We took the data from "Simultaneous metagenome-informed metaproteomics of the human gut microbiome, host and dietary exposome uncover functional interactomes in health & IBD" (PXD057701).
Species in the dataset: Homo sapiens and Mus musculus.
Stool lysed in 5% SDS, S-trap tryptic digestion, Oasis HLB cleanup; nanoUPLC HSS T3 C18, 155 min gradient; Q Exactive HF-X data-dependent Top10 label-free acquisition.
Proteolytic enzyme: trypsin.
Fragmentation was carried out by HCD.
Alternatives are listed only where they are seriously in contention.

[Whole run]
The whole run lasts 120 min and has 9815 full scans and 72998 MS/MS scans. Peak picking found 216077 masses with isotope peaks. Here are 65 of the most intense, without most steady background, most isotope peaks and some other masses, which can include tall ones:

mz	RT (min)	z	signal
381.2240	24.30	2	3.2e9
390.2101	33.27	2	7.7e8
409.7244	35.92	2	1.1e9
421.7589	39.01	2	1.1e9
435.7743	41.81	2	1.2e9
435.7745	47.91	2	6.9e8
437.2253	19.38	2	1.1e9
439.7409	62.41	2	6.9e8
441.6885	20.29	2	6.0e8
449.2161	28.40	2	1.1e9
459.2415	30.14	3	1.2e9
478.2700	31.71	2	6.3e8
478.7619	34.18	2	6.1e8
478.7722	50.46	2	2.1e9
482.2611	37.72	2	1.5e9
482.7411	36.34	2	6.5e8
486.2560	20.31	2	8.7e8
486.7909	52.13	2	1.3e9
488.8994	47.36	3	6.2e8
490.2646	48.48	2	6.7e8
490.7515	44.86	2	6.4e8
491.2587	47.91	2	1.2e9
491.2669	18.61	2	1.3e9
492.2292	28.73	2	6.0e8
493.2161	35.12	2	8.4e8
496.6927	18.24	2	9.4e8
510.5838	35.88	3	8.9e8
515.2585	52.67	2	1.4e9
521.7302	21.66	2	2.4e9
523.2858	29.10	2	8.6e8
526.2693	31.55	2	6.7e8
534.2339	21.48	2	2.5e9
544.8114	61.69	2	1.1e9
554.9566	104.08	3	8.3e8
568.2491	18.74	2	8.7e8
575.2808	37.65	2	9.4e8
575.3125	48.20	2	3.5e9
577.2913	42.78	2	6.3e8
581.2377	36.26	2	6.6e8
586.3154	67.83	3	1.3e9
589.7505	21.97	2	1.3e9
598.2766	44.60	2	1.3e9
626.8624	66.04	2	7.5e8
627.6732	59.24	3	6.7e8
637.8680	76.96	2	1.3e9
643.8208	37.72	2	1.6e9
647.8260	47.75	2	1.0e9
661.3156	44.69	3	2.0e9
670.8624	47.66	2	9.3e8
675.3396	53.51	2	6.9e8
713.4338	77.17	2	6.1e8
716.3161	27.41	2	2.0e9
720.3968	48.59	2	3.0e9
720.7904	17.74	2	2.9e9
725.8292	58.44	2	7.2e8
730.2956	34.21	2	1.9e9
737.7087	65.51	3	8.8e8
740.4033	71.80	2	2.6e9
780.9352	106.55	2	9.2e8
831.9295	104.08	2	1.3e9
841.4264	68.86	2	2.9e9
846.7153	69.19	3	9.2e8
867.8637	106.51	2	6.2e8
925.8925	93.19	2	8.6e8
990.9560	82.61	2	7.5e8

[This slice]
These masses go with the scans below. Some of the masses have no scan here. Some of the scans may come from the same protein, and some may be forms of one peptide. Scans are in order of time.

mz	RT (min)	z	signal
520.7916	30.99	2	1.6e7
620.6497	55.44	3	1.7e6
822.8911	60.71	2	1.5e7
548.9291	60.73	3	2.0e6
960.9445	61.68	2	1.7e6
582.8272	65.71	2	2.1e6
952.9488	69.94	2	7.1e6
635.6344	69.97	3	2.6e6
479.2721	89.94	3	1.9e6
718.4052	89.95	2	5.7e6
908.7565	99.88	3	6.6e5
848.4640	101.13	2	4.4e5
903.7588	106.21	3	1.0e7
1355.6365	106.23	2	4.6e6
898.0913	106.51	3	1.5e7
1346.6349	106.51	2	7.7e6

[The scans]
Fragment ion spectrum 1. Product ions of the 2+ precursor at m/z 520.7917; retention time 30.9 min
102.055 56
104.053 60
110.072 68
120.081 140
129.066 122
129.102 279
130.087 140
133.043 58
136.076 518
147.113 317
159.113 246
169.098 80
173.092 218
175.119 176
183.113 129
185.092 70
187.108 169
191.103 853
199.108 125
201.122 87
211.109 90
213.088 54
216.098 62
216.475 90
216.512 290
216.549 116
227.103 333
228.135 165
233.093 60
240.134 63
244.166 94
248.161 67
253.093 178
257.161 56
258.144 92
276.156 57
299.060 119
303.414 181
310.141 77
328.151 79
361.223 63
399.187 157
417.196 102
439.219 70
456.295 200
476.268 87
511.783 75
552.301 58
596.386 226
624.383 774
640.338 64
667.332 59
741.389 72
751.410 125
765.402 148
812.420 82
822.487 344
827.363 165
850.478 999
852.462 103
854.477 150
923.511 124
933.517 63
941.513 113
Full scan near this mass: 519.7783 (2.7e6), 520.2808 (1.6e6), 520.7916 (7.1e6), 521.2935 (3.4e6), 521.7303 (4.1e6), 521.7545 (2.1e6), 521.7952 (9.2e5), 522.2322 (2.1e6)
Proposed peptide: VSIRPAPETA (0.99)
From: Complement C3 (C3, P01027, Mus musculus)
Peak assignments: 850.478 = b8, 191.103 = y2, 624.383 = b6, 822.487 = a8, 227.103 = PE internal, 159.113 = a2, 596.386 = a6, 173.092 = y2-18, 456.295 = b4, 187.108 = b2, 399.187 = y4-18, 854.477 = y8, 183.113 = SI-18 internal, 199.108 = PE-28 internal, 941.513 = y9, 417.196 = y4, 476.268 = b9^2, 201.122 = SI internal, 169.098 = b2-18, 328.151 = PET internal, 310.141 = PET-18 internal, 511.783 = parent-18^2, 741.389 = y7, 933.517 = b9-18, 361.223 = b7^2, 102.055 = imm E

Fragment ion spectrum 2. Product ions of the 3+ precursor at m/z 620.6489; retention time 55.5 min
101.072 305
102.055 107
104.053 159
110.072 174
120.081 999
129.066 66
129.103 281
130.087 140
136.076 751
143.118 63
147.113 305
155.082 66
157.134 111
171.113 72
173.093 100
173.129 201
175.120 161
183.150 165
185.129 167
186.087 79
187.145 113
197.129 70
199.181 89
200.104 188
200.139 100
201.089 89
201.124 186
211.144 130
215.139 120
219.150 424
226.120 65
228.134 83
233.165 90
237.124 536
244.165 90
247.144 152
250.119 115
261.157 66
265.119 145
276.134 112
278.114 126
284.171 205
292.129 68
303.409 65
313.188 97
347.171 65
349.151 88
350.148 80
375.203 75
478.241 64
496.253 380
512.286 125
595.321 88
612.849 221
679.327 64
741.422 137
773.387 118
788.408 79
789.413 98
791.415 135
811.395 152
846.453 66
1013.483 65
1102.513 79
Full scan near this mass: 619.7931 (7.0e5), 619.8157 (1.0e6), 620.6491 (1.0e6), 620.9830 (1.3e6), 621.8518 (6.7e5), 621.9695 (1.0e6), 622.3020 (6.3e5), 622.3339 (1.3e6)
Proposed peptide: VFQALAQYQTDVPDHK (0.99)
From: Complement C3 (C3, P01027, Mus musculus)
Peak assignments: 120.081 = imm F, 136.076 = imm Y, 219.150 = a2, 496.253 = y4, 147.113 = y1, 101.072 = imm Q, 129.103 = y1-18, 284.171 = y2, 200.104 = y3^2, 110.072 = imm H, 185.129 = AL internal, 811.395 = y7, 247.144 = b2, 130.087 = y1-17, 276.134 = FQ internal, 157.134 = AL-28 internal, 313.188 = QAL internal, 595.321 = y5, 350.148 = PDH internal, 1102.513 = y9, 375.203 = b3, 197.129 = VP internal, 292.129 = QY internal, 347.171 = FQA internal, 478.241 = y4-18

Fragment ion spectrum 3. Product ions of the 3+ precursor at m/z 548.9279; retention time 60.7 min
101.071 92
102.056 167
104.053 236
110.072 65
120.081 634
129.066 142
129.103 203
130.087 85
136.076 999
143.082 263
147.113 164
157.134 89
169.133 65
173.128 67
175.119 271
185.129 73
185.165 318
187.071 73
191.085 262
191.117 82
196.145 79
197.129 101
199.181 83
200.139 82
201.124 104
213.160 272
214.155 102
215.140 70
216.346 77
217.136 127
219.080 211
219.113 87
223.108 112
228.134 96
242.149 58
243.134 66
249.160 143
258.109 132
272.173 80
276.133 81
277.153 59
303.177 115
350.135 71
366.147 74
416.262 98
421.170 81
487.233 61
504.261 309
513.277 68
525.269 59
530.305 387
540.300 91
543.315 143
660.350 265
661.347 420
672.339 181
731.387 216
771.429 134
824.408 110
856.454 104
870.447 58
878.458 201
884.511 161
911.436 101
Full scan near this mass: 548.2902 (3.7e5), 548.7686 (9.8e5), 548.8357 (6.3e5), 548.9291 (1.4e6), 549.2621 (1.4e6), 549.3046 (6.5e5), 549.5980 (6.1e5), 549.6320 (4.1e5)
Proposed peptide: AGEYIEASYMNLQR (0.99)
From: Complement C3 (C3, P01027, Mus musculus)
Peak assignments: 136.076 = imm Y, 661.347 = y5, 530.305 = y4, 175.119 = y1, 104.053 = imm M, 102.056 = imm E, 129.066 = b2, 258.109 = b3, 303.177 = y2, 824.408 = y6, 911.436 = y7, 416.262 = y3, 101.071 = a2, 421.170 = b4, 350.135 = GEY internal, 513.277 = y4-17, 487.233 = MNLQ internal

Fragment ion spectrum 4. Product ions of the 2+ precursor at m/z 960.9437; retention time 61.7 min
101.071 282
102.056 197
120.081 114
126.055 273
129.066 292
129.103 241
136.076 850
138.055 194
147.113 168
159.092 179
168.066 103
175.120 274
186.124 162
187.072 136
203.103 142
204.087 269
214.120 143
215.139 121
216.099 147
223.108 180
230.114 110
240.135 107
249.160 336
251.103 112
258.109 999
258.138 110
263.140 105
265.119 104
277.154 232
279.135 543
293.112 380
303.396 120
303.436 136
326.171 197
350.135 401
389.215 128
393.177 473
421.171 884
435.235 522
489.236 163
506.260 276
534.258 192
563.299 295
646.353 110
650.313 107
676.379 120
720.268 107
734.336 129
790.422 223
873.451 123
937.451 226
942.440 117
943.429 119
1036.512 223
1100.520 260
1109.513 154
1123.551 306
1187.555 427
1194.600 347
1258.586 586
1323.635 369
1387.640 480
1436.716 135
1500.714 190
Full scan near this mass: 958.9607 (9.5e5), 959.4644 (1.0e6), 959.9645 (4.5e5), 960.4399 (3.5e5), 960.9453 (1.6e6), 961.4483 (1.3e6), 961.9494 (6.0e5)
Against scan 3, the neutral mass is about 276.11 Da heavier. The peaks in common include scan 3's b2, b3 and b4. Moved by the same mass: that scan's y5 to 937.451 (y7 here), y6 to 1100.520 (y8 here), y7 to 1187.555 (y9 here).
Proposed peptide: AGEYIEASYM[+15.9949]NLQRPY (0.99)
From: Complement C3 (C3, P01027, Mus musculus)
Peak assignments: 258.109 = b3, 421.171 = b4, 136.076 = imm Y, 1258.586 = y10, 279.135 = y2, 435.235 = y3, 1387.640 = y11, 393.177 = a4, 1187.555 = y9, 350.135 = GEY internal, 293.112 = EY internal, 1323.635 = y11-64, 249.160 = YI-28 internal, 1123.551 = y9-64, 563.299 = y4, 129.066 = b2, 101.071 = a2, 506.260 = a5, 1100.520 = y8, 277.154 = YI internal, 937.451 = y7, 790.422 = y6, 102.056 = imm E, 534.258 = b5, 1500.714 = y12, 223.108 = SY-28 internal, 187.072 = GE internal, 1436.716 = y12-64, 734.336 = b7, 676.379 = y5, 251.103 = SY internal, 230.114 = a3, 265.119 = EY-28 internal

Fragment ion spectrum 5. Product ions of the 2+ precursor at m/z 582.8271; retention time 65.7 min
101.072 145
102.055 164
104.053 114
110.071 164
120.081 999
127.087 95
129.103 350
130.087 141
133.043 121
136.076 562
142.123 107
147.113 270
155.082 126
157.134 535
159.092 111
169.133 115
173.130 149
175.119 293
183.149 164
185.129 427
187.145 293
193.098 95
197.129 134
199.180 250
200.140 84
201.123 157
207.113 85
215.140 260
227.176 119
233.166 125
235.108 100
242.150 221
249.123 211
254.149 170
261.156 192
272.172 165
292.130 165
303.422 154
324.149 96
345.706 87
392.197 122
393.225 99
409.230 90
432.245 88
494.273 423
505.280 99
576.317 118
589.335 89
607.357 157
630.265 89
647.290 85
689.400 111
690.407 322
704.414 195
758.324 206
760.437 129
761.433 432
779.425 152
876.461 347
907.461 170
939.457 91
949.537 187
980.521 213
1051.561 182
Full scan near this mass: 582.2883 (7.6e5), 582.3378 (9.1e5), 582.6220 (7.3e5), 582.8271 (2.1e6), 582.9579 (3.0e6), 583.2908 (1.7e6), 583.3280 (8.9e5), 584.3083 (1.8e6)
Proposed peptide: IAGYALALMNK (0.99)
From: Complement C3 (C3, P01027, Mus musculus)
Peak assignments: 136.076 = imm Y, 157.134 = a2, 185.129 = b2, 129.103 = y1-18, 147.113 = y1, 242.150 = b3, 980.521 = y9, 261.156 = y2, 1051.561 = y10, 292.130 = AGY internal, 130.087 = y1-17, 760.437 = y7, 392.197 = y3, 576.317 = y5, 104.053 = imm M, 689.400 = y6, 505.280 = y4, 589.335 = b6

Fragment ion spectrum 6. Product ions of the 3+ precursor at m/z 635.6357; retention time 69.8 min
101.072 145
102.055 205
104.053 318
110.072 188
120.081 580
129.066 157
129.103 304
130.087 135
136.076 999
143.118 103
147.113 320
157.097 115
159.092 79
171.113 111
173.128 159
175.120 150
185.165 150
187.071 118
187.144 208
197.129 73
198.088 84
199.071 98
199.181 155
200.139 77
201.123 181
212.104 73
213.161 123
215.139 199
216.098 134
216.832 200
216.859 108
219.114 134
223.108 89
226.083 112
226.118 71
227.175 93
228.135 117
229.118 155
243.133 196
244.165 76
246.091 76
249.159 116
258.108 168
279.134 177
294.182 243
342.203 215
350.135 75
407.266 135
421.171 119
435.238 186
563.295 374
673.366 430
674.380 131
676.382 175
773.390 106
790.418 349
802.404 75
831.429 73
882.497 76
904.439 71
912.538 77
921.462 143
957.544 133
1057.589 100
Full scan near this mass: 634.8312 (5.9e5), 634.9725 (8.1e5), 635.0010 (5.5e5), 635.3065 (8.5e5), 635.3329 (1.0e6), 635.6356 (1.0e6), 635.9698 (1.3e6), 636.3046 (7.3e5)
Against scan 4, this peptide measures about 15.99 Da lighter. Recurring here: that scan's b2, b3, b4, y2, y3, y4, y5 and y6. Shifted by that mass: that scan's y7 to 921.462.
Proposed peptide: AGEYIEASYMNLQRPY (0.99)
From: Complement C3 (C3, P01027, Mus musculus)
Peak assignments: 136.076 = imm Y, 563.295 = y4, 790.418 = y6, 104.053 = imm M, 102.055 = imm E, 435.238 = y3, 279.134 = y2, 676.382 = y5, 258.108 = b3, 129.066 = b2, 101.072 = a2, 921.462 = y7, 421.171 = b4, 773.390 = y6-17, 350.135 = GEY internal, 904.439 = y7-17

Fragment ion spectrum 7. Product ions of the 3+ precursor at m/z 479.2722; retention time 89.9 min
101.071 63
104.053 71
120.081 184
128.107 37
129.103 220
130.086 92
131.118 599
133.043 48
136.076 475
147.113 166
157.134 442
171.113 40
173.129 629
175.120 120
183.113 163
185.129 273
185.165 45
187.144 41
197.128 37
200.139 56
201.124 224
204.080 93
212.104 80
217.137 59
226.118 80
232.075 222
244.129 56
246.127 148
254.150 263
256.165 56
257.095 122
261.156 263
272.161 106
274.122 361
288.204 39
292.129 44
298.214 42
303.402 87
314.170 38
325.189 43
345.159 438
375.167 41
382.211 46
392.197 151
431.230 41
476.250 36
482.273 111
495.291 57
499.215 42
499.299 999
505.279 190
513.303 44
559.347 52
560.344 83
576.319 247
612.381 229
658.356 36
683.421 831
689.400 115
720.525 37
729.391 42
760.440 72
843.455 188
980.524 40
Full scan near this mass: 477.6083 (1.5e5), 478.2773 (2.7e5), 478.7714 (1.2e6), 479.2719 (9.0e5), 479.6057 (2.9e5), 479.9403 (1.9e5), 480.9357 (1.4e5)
Relative to scan 5, this peptide measures about 271.16 Da heavier. The peaks in common include scan 5's y1, y2, y3, y4, y5, y6, y7 and y9. Moved by the same mass: scan 5's b3 to 513.303 (b6 here).
Proposed peptide: TVAIAGYALALMNK (0.99)
From: Complement C3 (C3, P01027, Mus musculus)
Peak assignments: 173.129 = a2, 136.076 = imm Y, 254.150 = b3-18, 261.156 = y2, 576.319 = y5, 201.124 = b2, 129.103 = y1-18, 505.279 = y4, 147.113 = y1, 183.113 = b2-18, 392.197 = y3, 689.400 = y6, 272.161 = b3, 130.086 = y1-17, 760.440 = y7, 104.053 = imm M, 495.291 = b6-18, 244.129 = y2-17, 256.165 = AIA internal, 292.129 = AGY internal, 513.303 = b6, 729.391 = b8-18, 298.214 = LAL internal, 375.167 = y3-17, 980.524 = y9, 658.356 = b7-18

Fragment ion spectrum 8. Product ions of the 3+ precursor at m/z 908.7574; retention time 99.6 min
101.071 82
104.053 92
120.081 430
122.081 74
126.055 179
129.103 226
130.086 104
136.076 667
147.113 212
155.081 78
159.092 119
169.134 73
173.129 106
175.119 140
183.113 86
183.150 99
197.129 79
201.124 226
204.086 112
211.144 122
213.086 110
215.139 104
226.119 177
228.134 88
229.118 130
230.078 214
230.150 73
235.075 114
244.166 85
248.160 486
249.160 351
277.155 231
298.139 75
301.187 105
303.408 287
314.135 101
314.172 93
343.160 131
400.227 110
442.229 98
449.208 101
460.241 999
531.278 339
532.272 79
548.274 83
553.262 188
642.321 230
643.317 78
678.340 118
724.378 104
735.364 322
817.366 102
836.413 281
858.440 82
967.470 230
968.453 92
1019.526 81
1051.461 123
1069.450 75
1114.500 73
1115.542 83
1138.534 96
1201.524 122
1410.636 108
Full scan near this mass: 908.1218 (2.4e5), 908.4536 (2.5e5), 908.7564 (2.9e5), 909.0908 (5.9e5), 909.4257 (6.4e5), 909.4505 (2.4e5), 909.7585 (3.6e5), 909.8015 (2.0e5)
Proposed peptide: YLGDVDATM[+15.9949]SILDISM[+15.9949]MTGFAPDTK (0.95) / YLGDVDATM[+15.9949]SILDISMM[+15.9949]TGFAPDTK (0.05)
From: Complement C3 (C3, P01027, Mus musculus)
Peak assignments, assuming the first: 460.241 = y4, 136.076 = imm Y, 248.160 = y2, 120.081 = imm F, 249.160 = a2, 531.278 = y5, 735.364 = y7, 836.413 = y8, 277.155 = b2, 967.470 = y9, 129.103 = y1-18, 201.124 = SI internal, 147.113 = y1, 229.118 = LD internal, 1051.461 = b10-18, 1201.524 = y11, 678.340 = y6, 235.075 = M[+15.9949]S internal, 213.086 = PD internal, 1410.636 = b13, 173.129 = SI-28 internal, 130.086 = y1-17, 817.366 = b8-18, 449.208 = b4, 314.135 = PDT internal, 442.229 = y4-18, 1138.534 = y21^2, 104.053 = imm M, 183.113 = SI-18 internal, 548.274 = b5, 1069.450 = b10, 1114.500 = y10, 230.150 = y2-18

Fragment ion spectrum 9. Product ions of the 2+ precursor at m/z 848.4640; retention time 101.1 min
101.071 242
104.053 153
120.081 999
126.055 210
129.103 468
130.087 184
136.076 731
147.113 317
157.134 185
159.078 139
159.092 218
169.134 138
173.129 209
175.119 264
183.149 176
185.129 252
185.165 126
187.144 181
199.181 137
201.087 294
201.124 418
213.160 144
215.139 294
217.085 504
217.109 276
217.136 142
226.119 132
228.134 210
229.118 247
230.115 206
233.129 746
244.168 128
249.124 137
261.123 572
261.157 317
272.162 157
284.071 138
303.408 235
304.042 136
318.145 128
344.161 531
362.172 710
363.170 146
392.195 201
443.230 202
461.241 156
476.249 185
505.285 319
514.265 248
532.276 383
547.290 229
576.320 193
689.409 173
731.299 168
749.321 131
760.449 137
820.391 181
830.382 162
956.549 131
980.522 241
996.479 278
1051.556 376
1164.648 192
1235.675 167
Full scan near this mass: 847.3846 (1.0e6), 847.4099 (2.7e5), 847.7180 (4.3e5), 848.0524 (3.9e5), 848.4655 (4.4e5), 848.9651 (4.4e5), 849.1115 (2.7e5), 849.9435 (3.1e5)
Against scan 7, the neutral mass is about 260.12 Da heavier. Recurring here: that scan's y1, y2, y3, y4, y5, y6, y7 and y9. Moved by the same mass: scan 7's b2 to 461.241 (b4 here), b3 to 532.276 (b5 here).
Proposed peptide: PYTVAIAGYALALMNK (0.99)
From: Complement C3 (C3, P01027, Mus musculus)
Peak assignments: 233.129 = a2, 136.076 = imm Y, 362.172 = b3, 261.123 = b2, 344.161 = b3-18, 129.103 = y1-18, 201.124 = TV internal, 532.276 = b5, 1051.556 = y10, 505.285 = y4, 147.113 = y1, 261.157 = y2, 185.129 = AI internal, 514.265 = b5-18, 980.522 = y9, 173.129 = TV-28 internal, 443.230 = b4-18, 392.195 = y3, 576.320 = y5, 1164.648 = y11, 157.134 = AI-28 internal, 130.087 = y1-17, 689.409 = y6, 1235.675 = y12, 272.162 = TVA internal, 461.241 = b4, 104.053 = imm M, 363.170 = AGYA internal, 760.449 = y7

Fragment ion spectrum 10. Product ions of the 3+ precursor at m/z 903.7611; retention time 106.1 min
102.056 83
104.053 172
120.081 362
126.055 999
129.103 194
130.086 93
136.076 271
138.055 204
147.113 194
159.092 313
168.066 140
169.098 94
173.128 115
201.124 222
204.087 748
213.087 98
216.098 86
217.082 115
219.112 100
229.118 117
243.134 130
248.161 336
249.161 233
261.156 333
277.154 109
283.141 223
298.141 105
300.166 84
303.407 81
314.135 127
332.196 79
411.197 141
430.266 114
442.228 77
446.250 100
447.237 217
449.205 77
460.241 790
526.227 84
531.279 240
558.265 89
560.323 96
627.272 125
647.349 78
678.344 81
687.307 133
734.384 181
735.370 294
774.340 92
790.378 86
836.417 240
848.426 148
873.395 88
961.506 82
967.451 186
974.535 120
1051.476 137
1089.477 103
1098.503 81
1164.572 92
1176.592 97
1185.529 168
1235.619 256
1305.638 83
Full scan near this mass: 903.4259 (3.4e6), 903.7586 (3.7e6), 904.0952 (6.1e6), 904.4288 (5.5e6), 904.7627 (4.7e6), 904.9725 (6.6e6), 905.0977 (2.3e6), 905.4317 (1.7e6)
Proposed peptide: YLGDVDATM[+15.9949]SILDISMMTGFAPDTK as its M+1 isotope (0.99)
From: Complement C3 (C3, P01027, Mus musculus)
Peak assignments: 460.241 = y4, 120.081 = imm F, 248.161 = y2, 735.370 = y7, 136.076 = imm Y, 836.417 = y8, 531.279 = y5, 249.161 = a2, 129.103 = y1-18, 147.113 = y1, 967.451 = y9, 104.053 = imm M, 1185.529 = y11, 314.135 = PDT internal, 277.154 = b2, 130.086 = y1-17, 678.344 = y6, 1098.503 = y10, 442.228 = y4-18, 449.205 = b4

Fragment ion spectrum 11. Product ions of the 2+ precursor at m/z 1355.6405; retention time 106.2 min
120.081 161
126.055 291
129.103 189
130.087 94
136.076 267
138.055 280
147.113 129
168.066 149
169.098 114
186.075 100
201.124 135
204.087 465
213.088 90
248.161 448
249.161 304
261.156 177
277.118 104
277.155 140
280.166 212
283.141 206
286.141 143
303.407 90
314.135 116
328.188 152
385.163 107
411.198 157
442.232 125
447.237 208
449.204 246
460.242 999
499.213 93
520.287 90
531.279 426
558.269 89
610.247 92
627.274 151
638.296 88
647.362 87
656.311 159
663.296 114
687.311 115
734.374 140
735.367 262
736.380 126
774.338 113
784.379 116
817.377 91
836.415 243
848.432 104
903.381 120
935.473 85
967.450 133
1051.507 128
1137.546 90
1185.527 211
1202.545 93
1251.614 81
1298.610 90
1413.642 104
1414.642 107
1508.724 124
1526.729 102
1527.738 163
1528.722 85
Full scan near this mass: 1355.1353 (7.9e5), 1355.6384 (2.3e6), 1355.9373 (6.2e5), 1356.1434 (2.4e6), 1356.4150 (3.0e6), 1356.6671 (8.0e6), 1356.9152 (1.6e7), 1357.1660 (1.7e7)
Proposed peptide: YLGDVDATM[+15.9949]SILDISMMTGFAPDTK as its M+2 isotope (0.99)
From: Complement C3 (C3, P01027, Mus musculus)
Peak assignments: 460.242 = y4, 248.161 = y2, 531.279 = y5, 249.161 = a2, 136.076 = imm Y, 735.367 = y7, 449.204 = b4, 836.415 = y8, 1185.527 = y11, 129.103 = y1-18, 1527.738 = y14 isotope, 120.081 = imm F, 286.141 = LGD internal, 277.155 = b2, 201.124 = SI internal, 967.450 = y9, 147.113 = y1, 442.232 = y4-18, 1508.724 = y14-18, 314.135 = PDT internal, 169.098 = AP internal, 663.296 = b6, 1414.642 = y13 isotope, 1413.642 = y13, 1526.729 = y14, 130.087 = y1-17, 817.377 = b8-18, 1298.610 = y12, 213.088 = PD internal

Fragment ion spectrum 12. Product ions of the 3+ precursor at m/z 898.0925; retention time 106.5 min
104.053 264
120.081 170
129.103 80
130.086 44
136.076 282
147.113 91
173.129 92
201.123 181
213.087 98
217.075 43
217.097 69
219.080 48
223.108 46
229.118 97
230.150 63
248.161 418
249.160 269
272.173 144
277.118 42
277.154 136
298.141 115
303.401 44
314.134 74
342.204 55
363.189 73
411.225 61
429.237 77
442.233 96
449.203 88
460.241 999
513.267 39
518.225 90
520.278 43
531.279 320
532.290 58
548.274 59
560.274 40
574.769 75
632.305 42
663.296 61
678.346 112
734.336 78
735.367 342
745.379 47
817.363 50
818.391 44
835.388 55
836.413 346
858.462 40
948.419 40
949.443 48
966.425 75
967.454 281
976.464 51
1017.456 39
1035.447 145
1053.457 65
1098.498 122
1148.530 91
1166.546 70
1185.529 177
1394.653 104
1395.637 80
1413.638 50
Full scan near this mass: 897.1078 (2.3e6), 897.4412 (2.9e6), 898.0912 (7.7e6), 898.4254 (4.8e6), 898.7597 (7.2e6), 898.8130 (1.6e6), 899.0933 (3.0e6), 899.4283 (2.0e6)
Relative to scan 8, the neutral mass is about 31.99 Da lighter. The peaks in common include scan 8's y1, y2, y4, y5, y6, y7, y8 and y9.
Proposed peptide: YLGDVDATMSILDISMMTGFAPDTK (0.99)
From: Complement C3 (C3, P01027, Mus musculus)
Peak assignments: 460.241 = y4, 248.161 = y2, 836.413 = y8, 735.367 = y7, 531.279 = y5, 136.076 = imm Y, 967.454 = y9, 249.160 = a2, 104.053 = imm M, 201.123 = SI internal, 1185.529 = y11, 120.081 = imm F, 1035.447 = b10-18, 277.154 = b2, 1098.498 = y10, 678.346 = y6, 1394.653 = b13, 213.087 = PD internal, 229.118 = LD internal, 442.233 = y4-18, 173.129 = SI-28 internal, 147.113 = y1, 1148.530 = b11-18, 449.203 = b4, 129.103 = y1-18, 1395.637 = y13-18, 734.336 = b7, 429.237 = SILD internal, 966.425 = b9, 314.134 = PDT internal, 363.189 = y3, 1166.546 = b11, 1053.457 = b10, 230.150 = y2-18, 663.296 = b6, 548.274 = b5, 342.204 = ILD internal, 835.388 = b8, 1413.638 = y13, 219.080 = MS internal, 949.443 = y9-18, 130.086 = y1-17, 520.278 = a5, 948.419 = b9-18, 513.267 = y5-18

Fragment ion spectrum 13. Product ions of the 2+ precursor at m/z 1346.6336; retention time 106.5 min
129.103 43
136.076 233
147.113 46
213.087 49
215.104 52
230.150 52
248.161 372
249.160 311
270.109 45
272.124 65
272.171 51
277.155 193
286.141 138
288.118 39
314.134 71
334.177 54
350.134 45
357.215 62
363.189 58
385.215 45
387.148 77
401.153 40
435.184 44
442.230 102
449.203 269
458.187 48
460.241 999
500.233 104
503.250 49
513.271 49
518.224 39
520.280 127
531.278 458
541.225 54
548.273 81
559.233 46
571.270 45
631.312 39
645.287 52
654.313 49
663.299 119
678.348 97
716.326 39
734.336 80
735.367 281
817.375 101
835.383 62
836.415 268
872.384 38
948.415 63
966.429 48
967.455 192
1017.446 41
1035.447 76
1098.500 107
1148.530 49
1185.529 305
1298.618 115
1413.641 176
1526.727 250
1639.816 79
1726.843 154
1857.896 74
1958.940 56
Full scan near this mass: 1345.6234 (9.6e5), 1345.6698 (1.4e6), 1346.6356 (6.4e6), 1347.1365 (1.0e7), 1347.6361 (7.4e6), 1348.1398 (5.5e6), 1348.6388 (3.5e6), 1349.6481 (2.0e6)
The same neutral mass as scan 12, at another charge and at about the same time. Recurring here: that scan's y5, y6, y7, y8, y9, y10, y11 and y13.
Proposed peptide: YLGDVDATMSILDISMMTGFAPDTK (0.99)
From: Complement C3 (C3, P01027, Mus musculus)
Peak assignments: 460.241 = y4, 531.278 = y5, 248.161 = y2, 249.160 = a2, 1185.529 = y11, 735.367 = y7, 449.203 = b4, 836.415 = y8, 1526.727 = y14, 136.076 = imm Y, 277.155 = b2, 967.455 = y9, 1413.641 = y13, 1726.843 = y16, 286.141 = LGD internal, 520.280 = a5, 663.299 = b6, 1298.618 = y12, 1098.500 = y10, 442.230 = y4-18, 817.375 = b8-18, 678.348 = y6, 548.273 = b5, 734.336 = b7, 1639.816 = y15, 1035.447 = b10-18, 1857.896 = y17, 314.134 = PDT internal, 272.124 = GDV internal, 948.415 = b9-18, 835.383 = b8, 363.189 = y3, 1958.940 = y18, 334.177 = b3, 645.287 = b6-18, 215.104 = DV internal, 230.150 = y2-18, 213.087 = PD internal, 1148.530 = b11-18, 513.271 = y5-18, 966.429 = b9, 147.113 = y1, 270.109 = DAT-18 internal, 129.103 = y1-18, 716.326 = b7-18, 288.118 = DAT internal

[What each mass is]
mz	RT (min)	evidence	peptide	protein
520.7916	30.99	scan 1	VSIRPAPETA	C3
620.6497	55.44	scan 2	VFQALAQYQTDVPDHK	C3
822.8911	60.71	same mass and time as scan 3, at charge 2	AGEYIEASYMNLQR	C3
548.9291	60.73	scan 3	AGEYIEASYMNLQR	C3
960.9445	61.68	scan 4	AGEYIEASYM[+15.9949]NLQRPY	C3
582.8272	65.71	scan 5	IAGYALALMNK	C3
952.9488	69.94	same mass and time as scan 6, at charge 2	AGEYIEASYMNLQRPY	C3
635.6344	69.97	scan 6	AGEYIEASYMNLQRPY	C3
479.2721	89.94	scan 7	TVAIAGYALALMNK	C3
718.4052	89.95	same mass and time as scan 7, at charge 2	TVAIAGYALALMNK	C3
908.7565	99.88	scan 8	YLGDVDATM[+15.9949]SILDISM[+15.9949]MTGFAPDTK (site uncertain)	C3
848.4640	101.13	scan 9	PYTVAIAGYALALMNK	C3
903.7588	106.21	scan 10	YLGDVDATM[+15.9949]SILDISMMTGFAPDTK as its M+1 isotope	C3
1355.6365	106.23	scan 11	YLGDVDATM[+15.9949]SILDISMMTGFAPDTK as its M+2 isotope	C3
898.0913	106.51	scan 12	YLGDVDATMSILDISMMTGFAPDTK	C3
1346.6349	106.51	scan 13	YLGDVDATMSILDISMMTGFAPDTK	C3

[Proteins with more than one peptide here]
- Scans 1, 2, 3, 4, 5, 6, 7, 8, 9, 10, 11, 12 and 13: 8 peptides of Complement C3 (C3, P01027, Mus musculus). These scans cover residues 1172-1201, 1275-1290, 1365-1374 and 1392-1416 of its 1663 residues.